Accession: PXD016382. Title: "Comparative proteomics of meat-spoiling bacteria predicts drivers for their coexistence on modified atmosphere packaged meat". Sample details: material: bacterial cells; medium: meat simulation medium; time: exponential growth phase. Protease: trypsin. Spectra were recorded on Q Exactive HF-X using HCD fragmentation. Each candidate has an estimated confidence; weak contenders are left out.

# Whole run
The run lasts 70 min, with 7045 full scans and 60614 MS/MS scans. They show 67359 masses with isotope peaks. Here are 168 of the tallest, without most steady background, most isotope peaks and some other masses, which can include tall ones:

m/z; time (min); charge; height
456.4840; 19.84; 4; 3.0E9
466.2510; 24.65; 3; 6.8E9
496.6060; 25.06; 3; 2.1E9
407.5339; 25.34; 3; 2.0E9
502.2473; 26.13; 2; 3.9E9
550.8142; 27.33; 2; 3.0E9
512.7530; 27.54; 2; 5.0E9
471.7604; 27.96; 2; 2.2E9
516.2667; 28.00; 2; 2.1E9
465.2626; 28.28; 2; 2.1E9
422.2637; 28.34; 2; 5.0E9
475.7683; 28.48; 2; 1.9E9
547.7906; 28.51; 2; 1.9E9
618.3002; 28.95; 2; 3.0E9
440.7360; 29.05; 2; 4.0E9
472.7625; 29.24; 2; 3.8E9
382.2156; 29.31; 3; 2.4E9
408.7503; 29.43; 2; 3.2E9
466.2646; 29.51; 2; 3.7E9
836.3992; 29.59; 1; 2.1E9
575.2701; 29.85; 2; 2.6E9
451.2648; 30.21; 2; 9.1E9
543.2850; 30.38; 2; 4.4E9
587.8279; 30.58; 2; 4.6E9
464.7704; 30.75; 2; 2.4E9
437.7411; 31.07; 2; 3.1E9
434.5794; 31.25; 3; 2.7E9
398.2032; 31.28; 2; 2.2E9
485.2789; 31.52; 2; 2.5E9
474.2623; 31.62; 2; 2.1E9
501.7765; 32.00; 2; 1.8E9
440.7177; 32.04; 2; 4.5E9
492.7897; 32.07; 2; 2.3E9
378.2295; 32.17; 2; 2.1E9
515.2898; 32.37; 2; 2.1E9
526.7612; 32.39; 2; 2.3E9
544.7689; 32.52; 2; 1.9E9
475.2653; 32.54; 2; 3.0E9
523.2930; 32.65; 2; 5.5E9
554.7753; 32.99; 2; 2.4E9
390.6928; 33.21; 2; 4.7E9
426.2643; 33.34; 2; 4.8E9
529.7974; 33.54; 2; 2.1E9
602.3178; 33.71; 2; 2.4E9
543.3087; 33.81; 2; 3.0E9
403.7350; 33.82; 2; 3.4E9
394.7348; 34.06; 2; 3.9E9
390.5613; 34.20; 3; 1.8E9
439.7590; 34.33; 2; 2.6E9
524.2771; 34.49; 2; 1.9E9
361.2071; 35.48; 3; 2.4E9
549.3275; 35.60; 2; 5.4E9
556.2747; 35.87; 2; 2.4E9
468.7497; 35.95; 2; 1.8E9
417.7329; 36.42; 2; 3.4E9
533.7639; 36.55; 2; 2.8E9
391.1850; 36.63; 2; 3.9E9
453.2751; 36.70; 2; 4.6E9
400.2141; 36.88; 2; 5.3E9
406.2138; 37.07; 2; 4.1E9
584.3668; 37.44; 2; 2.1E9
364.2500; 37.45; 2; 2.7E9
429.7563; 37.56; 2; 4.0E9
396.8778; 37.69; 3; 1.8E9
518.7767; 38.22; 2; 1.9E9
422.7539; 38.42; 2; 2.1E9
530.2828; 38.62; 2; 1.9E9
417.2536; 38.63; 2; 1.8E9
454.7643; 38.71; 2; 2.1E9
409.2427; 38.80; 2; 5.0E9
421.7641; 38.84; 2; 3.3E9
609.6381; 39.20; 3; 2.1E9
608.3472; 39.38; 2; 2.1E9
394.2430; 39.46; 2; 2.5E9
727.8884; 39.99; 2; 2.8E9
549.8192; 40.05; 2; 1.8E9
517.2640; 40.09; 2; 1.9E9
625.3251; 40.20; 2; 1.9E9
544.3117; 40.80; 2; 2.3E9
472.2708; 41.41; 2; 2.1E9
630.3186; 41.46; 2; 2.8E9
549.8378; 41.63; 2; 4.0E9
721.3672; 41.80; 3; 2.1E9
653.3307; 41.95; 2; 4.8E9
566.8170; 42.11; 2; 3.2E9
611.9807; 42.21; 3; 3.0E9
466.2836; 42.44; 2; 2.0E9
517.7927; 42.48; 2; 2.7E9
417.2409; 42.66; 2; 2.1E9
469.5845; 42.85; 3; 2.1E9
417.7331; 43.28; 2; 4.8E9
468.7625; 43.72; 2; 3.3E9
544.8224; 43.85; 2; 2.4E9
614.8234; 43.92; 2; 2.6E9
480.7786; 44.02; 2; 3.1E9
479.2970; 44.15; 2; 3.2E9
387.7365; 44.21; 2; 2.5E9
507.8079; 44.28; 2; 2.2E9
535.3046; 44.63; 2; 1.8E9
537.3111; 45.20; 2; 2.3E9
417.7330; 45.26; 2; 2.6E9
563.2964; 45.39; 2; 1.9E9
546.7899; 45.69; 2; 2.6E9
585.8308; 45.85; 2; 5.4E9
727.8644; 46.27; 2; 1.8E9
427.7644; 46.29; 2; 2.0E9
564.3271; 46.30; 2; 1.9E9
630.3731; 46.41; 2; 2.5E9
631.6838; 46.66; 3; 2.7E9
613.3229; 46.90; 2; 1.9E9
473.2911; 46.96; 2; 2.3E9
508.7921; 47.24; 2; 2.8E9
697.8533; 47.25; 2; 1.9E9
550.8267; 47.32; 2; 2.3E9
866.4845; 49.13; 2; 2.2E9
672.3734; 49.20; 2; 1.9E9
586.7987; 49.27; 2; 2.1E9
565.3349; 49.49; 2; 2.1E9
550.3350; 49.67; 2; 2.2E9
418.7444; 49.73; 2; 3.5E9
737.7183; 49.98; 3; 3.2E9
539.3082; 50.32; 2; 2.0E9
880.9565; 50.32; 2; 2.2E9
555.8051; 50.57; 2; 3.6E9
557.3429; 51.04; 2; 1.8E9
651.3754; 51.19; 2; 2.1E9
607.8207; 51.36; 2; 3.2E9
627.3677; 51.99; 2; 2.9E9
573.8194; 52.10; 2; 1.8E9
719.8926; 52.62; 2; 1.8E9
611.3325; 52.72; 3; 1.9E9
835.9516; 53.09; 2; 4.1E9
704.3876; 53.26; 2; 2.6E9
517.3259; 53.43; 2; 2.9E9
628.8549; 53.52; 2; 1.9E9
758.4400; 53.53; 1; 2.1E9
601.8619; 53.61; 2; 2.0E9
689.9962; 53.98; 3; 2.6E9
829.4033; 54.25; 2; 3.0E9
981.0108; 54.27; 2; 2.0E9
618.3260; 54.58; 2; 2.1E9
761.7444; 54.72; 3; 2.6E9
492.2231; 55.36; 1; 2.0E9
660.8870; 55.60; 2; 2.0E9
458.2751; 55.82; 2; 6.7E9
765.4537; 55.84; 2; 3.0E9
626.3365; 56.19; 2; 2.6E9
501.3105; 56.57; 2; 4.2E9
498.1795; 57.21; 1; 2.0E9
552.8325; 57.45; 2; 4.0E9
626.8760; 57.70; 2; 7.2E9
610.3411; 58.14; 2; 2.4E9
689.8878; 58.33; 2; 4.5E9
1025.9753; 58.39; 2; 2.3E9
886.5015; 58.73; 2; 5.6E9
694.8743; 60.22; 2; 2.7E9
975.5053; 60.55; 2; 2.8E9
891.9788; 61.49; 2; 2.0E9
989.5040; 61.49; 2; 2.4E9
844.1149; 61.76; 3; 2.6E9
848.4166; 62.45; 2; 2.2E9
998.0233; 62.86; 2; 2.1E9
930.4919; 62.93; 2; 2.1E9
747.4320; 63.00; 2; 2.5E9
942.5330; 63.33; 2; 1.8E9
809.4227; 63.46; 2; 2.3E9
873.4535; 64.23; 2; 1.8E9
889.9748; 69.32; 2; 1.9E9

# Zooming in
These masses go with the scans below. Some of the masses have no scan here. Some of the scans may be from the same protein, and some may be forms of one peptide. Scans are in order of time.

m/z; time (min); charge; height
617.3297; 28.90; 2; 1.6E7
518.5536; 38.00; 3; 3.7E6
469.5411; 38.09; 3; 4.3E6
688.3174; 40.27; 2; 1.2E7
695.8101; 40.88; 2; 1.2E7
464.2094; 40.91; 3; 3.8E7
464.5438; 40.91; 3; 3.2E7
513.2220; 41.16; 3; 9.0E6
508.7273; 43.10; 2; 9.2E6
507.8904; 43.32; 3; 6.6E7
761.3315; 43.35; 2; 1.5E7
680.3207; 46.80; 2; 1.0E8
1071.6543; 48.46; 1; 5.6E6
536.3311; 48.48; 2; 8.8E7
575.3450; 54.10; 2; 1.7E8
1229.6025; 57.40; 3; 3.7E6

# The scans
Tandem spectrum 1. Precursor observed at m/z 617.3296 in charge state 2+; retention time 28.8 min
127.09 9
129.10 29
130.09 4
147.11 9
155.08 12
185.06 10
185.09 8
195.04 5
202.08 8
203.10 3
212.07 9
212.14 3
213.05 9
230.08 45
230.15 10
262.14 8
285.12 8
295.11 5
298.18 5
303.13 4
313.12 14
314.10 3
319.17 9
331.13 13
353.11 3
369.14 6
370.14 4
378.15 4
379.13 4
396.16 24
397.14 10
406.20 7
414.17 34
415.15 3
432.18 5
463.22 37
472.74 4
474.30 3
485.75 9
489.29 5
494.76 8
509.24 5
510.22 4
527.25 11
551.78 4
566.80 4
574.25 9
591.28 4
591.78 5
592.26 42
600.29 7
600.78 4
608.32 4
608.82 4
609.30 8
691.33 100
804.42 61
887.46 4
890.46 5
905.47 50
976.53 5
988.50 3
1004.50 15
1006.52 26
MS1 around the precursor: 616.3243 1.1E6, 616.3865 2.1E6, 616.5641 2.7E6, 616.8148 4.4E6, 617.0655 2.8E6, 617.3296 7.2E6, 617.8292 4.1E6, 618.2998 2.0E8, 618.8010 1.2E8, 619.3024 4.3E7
Peptide: TKNTEADVLDK, 90%
Protein: DUF1801 domain-containing protein (C122C_1689, A0ABP2B8Q1)
Assigned peaks: 129.10 y1-18, 130.09 y1-17, 147.11 y1, 212.14 b2-18, 230.15 b2, 262.14 y2, 474.30 y4, 566.80 y10^2, 608.32 precursor-18^2, 608.82 precursor-17^2, 890.46 y8, 1004.50 y9
Likely also present: DNTTIVEGSGDK, charge 2, m/z 618.30; its peaks: 230.08 b2, 319.17 y3, 331.13 b3, 406.20 y4, 432.18 b4, 463.22 y5, 592.26 y6, 691.33 y7, 804.42 y8, 905.47 y9, 1006.52 y10

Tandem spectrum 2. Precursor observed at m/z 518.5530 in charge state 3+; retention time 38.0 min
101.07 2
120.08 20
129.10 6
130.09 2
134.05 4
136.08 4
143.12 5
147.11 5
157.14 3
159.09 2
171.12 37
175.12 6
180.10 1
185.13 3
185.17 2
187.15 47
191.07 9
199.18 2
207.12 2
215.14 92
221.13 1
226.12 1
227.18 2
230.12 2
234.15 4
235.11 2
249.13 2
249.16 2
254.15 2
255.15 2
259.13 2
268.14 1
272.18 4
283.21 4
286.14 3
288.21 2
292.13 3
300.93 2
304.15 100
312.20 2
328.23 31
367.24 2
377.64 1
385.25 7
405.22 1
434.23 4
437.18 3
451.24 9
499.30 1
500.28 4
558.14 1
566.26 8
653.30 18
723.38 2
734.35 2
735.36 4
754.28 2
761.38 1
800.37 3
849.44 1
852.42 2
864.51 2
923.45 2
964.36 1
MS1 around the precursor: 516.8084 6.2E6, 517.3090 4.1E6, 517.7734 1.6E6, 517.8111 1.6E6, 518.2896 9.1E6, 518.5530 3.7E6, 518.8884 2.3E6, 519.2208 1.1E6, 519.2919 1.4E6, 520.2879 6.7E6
Peptide: M(ox)M(ox)DKDTFSDFER, 90%
Protein: DUF1801 domain-containing protein (C122C_1689, A0ABP2B8Q1)
Assigned peaks: 120.08 imm(F), 175.12 y1, 226.12 y3^2, 377.64 b6^2, 451.24 y3, 566.26 y4, 653.30 y5, 754.28 b6, 800.37 y6

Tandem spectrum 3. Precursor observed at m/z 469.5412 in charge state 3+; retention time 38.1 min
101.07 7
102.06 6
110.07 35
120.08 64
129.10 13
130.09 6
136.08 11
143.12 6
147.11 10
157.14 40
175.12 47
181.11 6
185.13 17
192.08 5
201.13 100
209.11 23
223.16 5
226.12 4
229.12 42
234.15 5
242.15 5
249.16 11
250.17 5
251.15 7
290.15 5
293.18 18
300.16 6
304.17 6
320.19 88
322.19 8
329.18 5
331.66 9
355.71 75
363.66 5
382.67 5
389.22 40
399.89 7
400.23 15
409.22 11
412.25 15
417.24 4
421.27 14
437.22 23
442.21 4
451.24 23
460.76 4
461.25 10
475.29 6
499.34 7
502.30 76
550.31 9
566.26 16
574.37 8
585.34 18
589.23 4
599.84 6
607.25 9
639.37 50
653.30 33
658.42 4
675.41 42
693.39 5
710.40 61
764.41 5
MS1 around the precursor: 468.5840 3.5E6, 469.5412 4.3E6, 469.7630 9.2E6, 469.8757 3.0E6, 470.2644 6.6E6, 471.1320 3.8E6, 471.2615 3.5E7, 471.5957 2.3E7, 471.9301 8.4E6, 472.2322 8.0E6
Against scan 2, this peptide measures about 147.04 Da lighter. Recurring here: scan 2's y1, y3, y3^2, y4 and y5. Moved by the same mass: that scan's b6 to 607.25 (b5 here).
Peptide: M(ox)DKDTFSDFER, 99%
Protein: DUF1801 domain-containing protein (C122C_1689, A0ABP2B8Q1)
Assigned peaks: 102.06 imm(E), 120.08 imm(F), 175.12 y1, 226.12 y3^2, 304.17 y2, 442.21 y7-18^2, 451.24 y3, 566.26 y4, 589.23 b5-18, 607.25 b5, 653.30 y5
Likely also present: DIAHIVDR, charge 2, m/z 469.76; its peaks: 229.12 b2, 300.16 b3, 389.22 y3, 437.22 b4, 502.30 y4, 550.31 b5, 639.37 y5, 710.40 y6

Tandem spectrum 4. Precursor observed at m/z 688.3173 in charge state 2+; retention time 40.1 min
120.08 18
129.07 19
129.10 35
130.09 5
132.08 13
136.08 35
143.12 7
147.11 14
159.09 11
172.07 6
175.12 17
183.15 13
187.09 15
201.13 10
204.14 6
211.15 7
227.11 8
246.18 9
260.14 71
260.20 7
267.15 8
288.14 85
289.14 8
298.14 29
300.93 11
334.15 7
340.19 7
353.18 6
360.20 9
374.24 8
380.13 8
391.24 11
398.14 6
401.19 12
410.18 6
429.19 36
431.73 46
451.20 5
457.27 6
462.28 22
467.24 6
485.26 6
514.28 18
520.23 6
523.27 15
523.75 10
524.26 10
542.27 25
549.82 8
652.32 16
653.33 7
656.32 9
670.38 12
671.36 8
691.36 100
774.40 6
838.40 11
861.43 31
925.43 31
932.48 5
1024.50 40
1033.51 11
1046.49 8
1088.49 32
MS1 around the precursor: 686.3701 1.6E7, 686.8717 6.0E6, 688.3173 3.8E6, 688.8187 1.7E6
Peptide: TWYSM(ox)PAYANR, 99%
Protein: DUF1801 domain-containing protein (C122C_1689, A0ABP2B8Q1)
Assigned peaks: 136.08 imm(Y), 159.09 imm(W), 175.12 y1, 260.14 a2, 288.14 b2, 360.20 y3, 380.13 YSM(ox)-18 internal, 398.14 YSM(ox) internal, 451.20 b3, 520.23 b4-18, 523.27 y4, 656.32 precursor-64^2, 691.36 y6, 774.40 y7-64, 838.40 y7, 861.43 y8-64, 925.43 y8, 1024.50 y9-64, 1088.49 y9

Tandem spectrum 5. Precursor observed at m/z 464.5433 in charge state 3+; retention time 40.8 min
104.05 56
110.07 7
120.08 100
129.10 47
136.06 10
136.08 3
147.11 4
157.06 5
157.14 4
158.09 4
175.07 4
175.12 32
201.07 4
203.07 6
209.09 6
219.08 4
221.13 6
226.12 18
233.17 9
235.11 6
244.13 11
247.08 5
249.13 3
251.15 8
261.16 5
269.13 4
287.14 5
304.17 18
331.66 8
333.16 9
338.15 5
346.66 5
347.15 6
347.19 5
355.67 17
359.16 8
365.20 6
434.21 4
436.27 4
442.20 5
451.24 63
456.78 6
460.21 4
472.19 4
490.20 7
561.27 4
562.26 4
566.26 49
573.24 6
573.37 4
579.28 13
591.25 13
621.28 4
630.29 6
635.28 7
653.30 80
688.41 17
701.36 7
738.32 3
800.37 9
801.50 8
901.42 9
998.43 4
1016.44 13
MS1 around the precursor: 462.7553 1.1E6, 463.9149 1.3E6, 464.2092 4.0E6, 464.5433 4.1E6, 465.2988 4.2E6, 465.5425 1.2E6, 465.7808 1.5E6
Peptide: MDKDTFSDFER with an M+1 precursor, 99%
Protein: DUF1801 domain-containing protein (C122C_1689, A0ABP2B8Q1)
Assigned peaks: 104.05 imm(M), 120.08 imm(F), 158.09 y1-17, 175.07 SD-28 internal, 175.12 y1, 203.07 SD internal, 219.08 a2, 221.13 TF-28 internal, 226.12 y3^2, 235.11 FS internal, 244.13 DK internal, 247.08 b2, 249.13 TF internal, 287.14 y2-17, 304.17 y2, 359.16 DKD internal, 434.21 y3-17, 451.24 y3, 460.21 DKDT internal, 472.19 b4-18, 490.20 b4, 566.26 y4, 573.24 b5-18, 591.25 b5, 621.28 y10-18^2, 630.29 y10^2, 635.28 y5-18, 653.30 y5, 738.32 b6, 800.37 y6, 901.42 y7, 998.43 y8-18, 1016.44 y8

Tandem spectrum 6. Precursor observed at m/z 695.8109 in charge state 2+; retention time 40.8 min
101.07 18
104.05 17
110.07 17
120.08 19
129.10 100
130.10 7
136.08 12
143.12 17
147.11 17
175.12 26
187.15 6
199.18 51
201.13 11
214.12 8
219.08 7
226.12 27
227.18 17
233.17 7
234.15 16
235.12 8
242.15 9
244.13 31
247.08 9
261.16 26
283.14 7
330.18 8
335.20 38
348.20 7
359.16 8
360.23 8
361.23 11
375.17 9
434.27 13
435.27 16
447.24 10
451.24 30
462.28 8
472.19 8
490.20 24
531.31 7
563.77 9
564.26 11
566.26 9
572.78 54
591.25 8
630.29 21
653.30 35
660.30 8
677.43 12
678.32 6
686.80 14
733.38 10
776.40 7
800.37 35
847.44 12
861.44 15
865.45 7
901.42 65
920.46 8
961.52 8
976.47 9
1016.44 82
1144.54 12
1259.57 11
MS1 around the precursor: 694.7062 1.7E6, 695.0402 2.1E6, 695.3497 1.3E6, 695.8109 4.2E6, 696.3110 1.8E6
Compared with scan 3, this peptide measures about 15.99 Da lighter. Recurring here: that scan's y1, y3, y4 and y5. Moved by the same mass: scan 3's b5 to 591.25.
Peptide: MDKDTFSDFER, 99%
Protein: DUF1801 domain-containing protein (C122C_1689, A0ABP2B8Q1)
Assigned peaks: 104.05 imm(M), 120.08 imm(F), 175.12 y1, 219.08 a2, 244.13 DK internal, 247.08 b2, 359.16 DKD internal, 375.17 b3, 451.24 y3, 472.19 b4-18, 490.20 b4, 563.77 y9-18^2, 564.26 y9-17^2, 566.26 y4, 572.78 y9^2, 591.25 b5, 630.29 y10^2, 653.30 y5, 686.80 precursor-18^2, 800.37 y6, 901.42 y7, 1016.44 y8, 1144.54 y9, 1259.57 y10

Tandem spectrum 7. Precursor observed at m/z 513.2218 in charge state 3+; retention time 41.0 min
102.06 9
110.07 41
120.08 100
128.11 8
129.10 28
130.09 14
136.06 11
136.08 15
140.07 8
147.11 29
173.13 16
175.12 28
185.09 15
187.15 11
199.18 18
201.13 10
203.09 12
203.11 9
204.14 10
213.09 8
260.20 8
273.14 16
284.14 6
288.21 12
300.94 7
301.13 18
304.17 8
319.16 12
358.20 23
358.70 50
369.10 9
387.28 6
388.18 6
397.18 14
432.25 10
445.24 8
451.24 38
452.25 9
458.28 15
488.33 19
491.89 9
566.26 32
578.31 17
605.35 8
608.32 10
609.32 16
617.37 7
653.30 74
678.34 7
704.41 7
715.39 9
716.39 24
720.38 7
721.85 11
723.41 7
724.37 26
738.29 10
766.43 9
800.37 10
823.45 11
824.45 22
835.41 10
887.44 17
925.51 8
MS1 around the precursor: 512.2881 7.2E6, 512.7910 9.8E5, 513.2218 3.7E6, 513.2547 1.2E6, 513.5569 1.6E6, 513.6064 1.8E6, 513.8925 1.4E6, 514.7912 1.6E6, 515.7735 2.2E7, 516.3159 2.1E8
Peptide: MM(ox)DKDTFSDFER, 50%; else M(ox)MDKDTFSDFER, 50%
Protein: DUF1801 domain-containing protein (C122C_1689, A0ABP2B8Q1)
Assigned peaks for the first candidate: 102.06 imm(E), 120.08 imm(F), 175.12 y1, 304.17 y2, 451.24 y3, 491.89 precursor-64^3, 566.26 y4, 653.30 y5, 738.29 b6, 800.37 y6

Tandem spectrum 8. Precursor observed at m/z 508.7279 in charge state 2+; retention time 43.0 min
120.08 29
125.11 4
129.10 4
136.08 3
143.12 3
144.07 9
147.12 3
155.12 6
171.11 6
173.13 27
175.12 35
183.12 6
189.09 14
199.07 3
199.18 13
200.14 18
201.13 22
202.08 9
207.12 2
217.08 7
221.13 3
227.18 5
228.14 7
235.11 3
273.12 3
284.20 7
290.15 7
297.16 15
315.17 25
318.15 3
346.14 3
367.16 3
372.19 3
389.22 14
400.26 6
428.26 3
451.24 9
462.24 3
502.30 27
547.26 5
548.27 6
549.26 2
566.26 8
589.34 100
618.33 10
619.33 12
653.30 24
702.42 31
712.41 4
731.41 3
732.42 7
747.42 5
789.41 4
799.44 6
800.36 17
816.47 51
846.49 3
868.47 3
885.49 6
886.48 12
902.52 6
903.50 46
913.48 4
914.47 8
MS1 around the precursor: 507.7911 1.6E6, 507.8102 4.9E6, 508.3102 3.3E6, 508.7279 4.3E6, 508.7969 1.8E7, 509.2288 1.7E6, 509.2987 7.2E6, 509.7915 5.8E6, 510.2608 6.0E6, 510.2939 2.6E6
Relative to scan 6, the neutral mass is about 374.17 Da lighter. Recurring here: that scan's y1, y3, y4, y5 and y6. Moved by the same mass: scan 6's b5 to 217.08 (b2 here).
Peptide: DTFSDFER, 99%
Protein: DUF1801 domain-containing protein (C122C_1689, A0ABP2B8Q1)
Assigned peaks: 120.08 imm(F), 175.12 y1, 189.09 a2, 199.07 b2-18, 217.08 b2, 318.15 y5-18^2, 346.14 b3-18, 451.24 y3, 566.26 y4, 653.30 y5, 800.36 y6
Likely also present: LSNLSLVDR, charge 2, m/z 508.80; its peaks: 201.13 b2, 290.15 y2, 315.17 b3, 389.22 y3, 428.26 b4, 502.30 y4, 589.34 y5, 702.42 y6, 816.47 y7, 903.50 y8

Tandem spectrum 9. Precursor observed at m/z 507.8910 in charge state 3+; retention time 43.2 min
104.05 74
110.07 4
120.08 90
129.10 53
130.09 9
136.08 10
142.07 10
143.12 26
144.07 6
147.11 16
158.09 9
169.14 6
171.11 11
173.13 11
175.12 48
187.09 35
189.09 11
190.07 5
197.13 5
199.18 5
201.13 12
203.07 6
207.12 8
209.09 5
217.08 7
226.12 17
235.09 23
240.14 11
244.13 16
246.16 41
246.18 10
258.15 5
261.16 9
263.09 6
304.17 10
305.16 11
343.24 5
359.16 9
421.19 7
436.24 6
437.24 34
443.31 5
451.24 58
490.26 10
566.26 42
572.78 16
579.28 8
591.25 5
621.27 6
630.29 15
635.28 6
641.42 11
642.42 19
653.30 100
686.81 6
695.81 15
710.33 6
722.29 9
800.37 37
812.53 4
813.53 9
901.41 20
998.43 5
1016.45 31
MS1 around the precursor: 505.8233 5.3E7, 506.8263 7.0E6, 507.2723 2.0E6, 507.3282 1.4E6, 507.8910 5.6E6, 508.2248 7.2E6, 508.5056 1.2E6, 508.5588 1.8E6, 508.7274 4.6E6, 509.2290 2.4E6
Against scan 2, the neutral mass is about 31.99 Da lighter. The peaks in common include that scan's y1, y3, y3^2, y4, y5 and y6. Moved by the same mass: scan 2's b6 to 722.29.
Peptide: MMDKDTFSDFER, 99%
Protein: DUF1801 domain-containing protein (C122C_1689, A0ABP2B8Q1)
Assigned peaks: 104.05 imm(M), 120.08 imm(F), 158.09 y1-17, 175.12 y1, 189.09 DT-28 internal, 203.07 SD internal, 217.08 DT internal, 226.12 y3^2, 235.09 a2, 244.13 DK internal, 263.09 b2, 304.17 y2, 359.16 DKD internal, 451.24 y3, 566.26 y4, 572.78 y9^2, 630.29 y10^2, 635.28 y5-18, 653.30 y5, 686.81 y11-18^2, 695.81 y11^2, 722.29 b6, 800.37 y6, 901.41 y7, 998.43 y8-18, 1016.45 y8

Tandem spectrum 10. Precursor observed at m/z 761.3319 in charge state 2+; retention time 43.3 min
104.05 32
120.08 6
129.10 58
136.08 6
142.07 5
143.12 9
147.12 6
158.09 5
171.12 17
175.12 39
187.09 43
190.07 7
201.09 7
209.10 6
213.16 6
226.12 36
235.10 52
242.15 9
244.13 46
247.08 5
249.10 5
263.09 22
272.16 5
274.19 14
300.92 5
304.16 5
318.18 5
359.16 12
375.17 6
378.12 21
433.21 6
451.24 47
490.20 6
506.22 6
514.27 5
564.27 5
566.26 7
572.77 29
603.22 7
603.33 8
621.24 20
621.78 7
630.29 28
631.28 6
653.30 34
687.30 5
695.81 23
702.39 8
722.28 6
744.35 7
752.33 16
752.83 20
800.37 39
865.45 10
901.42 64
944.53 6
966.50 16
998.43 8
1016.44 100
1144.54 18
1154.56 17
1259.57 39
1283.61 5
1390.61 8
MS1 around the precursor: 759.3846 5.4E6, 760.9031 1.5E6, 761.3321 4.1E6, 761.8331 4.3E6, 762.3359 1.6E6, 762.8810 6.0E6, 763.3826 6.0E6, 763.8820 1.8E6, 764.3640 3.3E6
The same neutral mass as scan 9, in a different charge state and at about the same time. Shared peaks include scan 9's y4, y5, y6, y7, y8, y9^2, y10^2 and y11^2.
Peptide: MMDKDTFSDFER, 99%
Protein: DUF1801 domain-containing protein (C122C_1689, A0ABP2B8Q1)
Assigned peaks: 104.05 imm(M), 120.08 imm(F), 158.09 y1-17, 175.12 y1, 235.10 a2, 244.13 DK internal, 247.08 MD internal, 263.09 b2, 304.16 y2, 359.16 DKD internal, 375.17 MDK internal, 378.12 b3, 451.24 y3, 490.20 MDKD internal, 506.22 b4, 566.26 y4, 572.77 y9^2, 621.24 b5, 621.78 y10-17^2, 630.29 y10^2, 653.30 y5, 695.81 y11^2, 752.33 precursor-18^2, 752.83 precursor-18^2 M+1, 800.37 y6, 901.42 y7, 998.43 y8-18, 1016.44 y8, 1144.54 y9, 1259.57 y10, 1390.61 y11

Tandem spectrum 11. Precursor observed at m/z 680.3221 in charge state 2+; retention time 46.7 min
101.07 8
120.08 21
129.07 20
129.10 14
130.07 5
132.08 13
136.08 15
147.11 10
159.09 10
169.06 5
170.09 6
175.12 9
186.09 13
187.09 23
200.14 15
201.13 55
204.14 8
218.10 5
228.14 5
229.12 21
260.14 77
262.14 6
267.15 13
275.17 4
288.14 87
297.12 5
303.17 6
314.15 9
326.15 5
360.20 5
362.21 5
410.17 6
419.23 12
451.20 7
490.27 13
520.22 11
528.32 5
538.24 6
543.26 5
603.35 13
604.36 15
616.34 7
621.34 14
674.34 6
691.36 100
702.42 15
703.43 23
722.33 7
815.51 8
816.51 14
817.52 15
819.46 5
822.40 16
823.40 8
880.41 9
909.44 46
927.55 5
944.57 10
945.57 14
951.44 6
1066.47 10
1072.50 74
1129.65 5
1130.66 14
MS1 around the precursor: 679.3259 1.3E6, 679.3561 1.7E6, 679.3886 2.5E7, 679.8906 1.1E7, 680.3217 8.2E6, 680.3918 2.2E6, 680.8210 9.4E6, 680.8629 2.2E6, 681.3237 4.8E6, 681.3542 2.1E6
Compared with scan 4, this peptide measures about 15.99 Da lighter. Shared peaks include that scan's b2, b3, y1, y3 and y6. Shifted by that mass: scan 4's y7 to 822.40, y8 to 909.44, y9 to 1072.50.
Peptide: TWYSMPAYANR, 99%
Protein: DUF1801 domain-containing protein (C122C_1689, A0ABP2B8Q1)
Assigned peaks: 136.08 imm(Y), 159.09 imm(W), 175.12 y1, 186.09 AN internal, 260.14 a2, 288.14 b2, 360.20 y3, 451.20 b3, 520.22 b4-18, 538.24 b4, 674.34 y6-17, 691.36 y6, 822.40 y7, 909.44 y8, 1072.50 y9
Likely also present: DIGQQIVLAGSAGK, charge 2, m/z 678.89; its peaks: 147.11 y1, 204.14 y2, 229.12 b2, 275.17 y3, 362.21 y4, 419.23 y5, 490.27 y6, 603.35 y7, 702.42 y8, 815.51 y9

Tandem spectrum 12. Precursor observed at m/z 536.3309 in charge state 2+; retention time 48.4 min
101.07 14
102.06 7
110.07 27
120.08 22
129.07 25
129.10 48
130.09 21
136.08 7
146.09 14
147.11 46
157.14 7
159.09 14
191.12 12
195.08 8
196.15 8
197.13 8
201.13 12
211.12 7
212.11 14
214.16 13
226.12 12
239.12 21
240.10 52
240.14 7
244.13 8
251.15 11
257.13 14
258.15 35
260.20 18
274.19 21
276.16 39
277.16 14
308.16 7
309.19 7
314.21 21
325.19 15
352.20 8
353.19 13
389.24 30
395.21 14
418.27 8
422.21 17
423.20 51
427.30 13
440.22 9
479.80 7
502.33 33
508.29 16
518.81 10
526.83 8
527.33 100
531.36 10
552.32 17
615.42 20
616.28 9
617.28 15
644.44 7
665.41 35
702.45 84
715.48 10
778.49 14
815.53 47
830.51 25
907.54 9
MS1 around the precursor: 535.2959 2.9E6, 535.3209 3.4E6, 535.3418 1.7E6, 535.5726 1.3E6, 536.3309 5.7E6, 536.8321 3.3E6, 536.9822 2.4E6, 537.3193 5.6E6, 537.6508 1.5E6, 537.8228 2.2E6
Peptide: QQISLLIEK, 99%
Protein: DUF1801 domain-containing protein (C122C_1689, A0ABP2B8Q1)
Assigned peaks: 101.07 a1, 102.06 imm(E), 129.10 y1-18, 130.09 y1-17, 147.11 y1, 201.13 IS internal, 239.12 b2-18, 240.10 b2-17, 257.13 b2, 258.15 y2-18, 276.16 y2, 314.21 ISL internal, 352.20 b3-18, 353.19 b3-17, 389.24 y3, 427.30 ISLL internal, 440.22 b4-17, 502.33 y4, 527.33 precursor-18^2, 552.32 b5-18, 615.42 y5, 665.41 b6-18, 702.45 y6, 778.49 b7-18, 815.53 y7, 907.54 b8-18

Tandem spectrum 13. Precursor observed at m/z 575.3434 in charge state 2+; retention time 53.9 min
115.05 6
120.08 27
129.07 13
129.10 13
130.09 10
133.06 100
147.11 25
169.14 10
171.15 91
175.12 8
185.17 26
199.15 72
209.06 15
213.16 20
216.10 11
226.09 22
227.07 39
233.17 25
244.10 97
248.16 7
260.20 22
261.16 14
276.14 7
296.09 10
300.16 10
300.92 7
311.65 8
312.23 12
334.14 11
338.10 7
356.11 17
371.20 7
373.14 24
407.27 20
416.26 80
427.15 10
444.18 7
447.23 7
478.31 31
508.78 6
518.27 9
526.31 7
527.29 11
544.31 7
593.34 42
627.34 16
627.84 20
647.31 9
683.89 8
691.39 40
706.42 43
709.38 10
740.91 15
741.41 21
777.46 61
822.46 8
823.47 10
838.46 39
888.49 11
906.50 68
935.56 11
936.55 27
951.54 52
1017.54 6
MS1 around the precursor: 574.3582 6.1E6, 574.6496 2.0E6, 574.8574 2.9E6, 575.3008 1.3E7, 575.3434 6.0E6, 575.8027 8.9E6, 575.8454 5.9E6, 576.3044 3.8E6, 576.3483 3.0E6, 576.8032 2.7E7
Peptide: VVLFFQPATK, 99%
Protein: DUF1801 domain-containing protein (C122C_1689, A0ABP2B8Q1)
Assigned peaks: 120.08 imm(F), 129.10 y1-18, 130.09 y1-17, 147.11 y1, 171.15 a2, 199.15 b2, 248.16 y2, 312.23 b3, 416.26 y4, 526.31 y5-18, 527.29 y5-17, 544.31 y5, 691.39 y6, 838.46 y7, 951.54 y8

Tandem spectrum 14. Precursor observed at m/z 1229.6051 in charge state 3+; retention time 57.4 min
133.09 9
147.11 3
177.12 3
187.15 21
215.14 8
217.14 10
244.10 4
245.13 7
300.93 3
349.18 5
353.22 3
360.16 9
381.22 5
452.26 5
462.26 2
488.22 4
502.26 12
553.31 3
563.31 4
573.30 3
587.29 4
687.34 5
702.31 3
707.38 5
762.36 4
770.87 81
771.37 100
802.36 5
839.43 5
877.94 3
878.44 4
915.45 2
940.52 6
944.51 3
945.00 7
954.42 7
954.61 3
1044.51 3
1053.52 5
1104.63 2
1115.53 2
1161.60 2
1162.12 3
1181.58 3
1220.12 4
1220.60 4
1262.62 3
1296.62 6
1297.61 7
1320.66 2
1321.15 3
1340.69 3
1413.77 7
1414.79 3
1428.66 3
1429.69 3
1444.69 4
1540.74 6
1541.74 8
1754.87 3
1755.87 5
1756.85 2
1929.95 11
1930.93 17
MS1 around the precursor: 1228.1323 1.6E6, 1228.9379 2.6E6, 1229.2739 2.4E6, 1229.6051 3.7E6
Peptide: unidentified

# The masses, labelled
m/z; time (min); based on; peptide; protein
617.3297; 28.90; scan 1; TKNTEADVLDK; DUF1801 domain-containing protein (A0ABP2B8Q1)
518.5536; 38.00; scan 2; M(ox)M(ox)DKDTFSDFER; DUF1801 domain-containing protein (A0ABP2B8Q1)
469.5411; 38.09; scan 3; M(ox)DKDTFSDFER; DUF1801 domain-containing protein (A0ABP2B8Q1)
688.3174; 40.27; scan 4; TWYSM(ox)PAYANR; DUF1801 domain-containing protein (A0ABP2B8Q1)
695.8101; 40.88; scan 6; MDKDTFSDFER; DUF1801 domain-containing protein (A0ABP2B8Q1)
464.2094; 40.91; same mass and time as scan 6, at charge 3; MDKDTFSDFER; DUF1801 domain-containing protein (A0ABP2B8Q1)
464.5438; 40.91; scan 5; MDKDTFSDFER with an M+1 precursor; DUF1801 domain-containing protein (A0ABP2B8Q1)
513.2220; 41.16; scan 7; MM(ox)DKDTFSDFER (site uncertain); DUF1801 domain-containing protein (A0ABP2B8Q1)
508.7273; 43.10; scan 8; DTFSDFER; DUF1801 domain-containing protein (A0ABP2B8Q1)
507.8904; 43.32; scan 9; MMDKDTFSDFER; DUF1801 domain-containing protein (A0ABP2B8Q1)
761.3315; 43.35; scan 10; MMDKDTFSDFER; DUF1801 domain-containing protein (A0ABP2B8Q1)
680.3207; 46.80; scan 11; TWYSMPAYANR; DUF1801 domain-containing protein (A0ABP2B8Q1)
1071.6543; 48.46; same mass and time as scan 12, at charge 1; QQISLLIEK; DUF1801 domain-containing protein (A0ABP2B8Q1)
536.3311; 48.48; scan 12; QQISLLIEK; DUF1801 domain-containing protein (A0ABP2B8Q1)
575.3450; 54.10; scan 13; VVLFFQPATK; DUF1801 domain-containing protein (A0ABP2B8Q1)
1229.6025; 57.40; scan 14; unknown; -

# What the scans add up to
- Scans 1, 2, 3, 4, 5, 6, 7, 8, 9, 10, 11, 12 and 13: 7 peptides of DUF1801 domain-containing protein (C122C_1689, A0ABP2B8Q1). These scans cover residues 1-12, 25-35, 65-75, 79-88 and 125-133 of its 137 residues.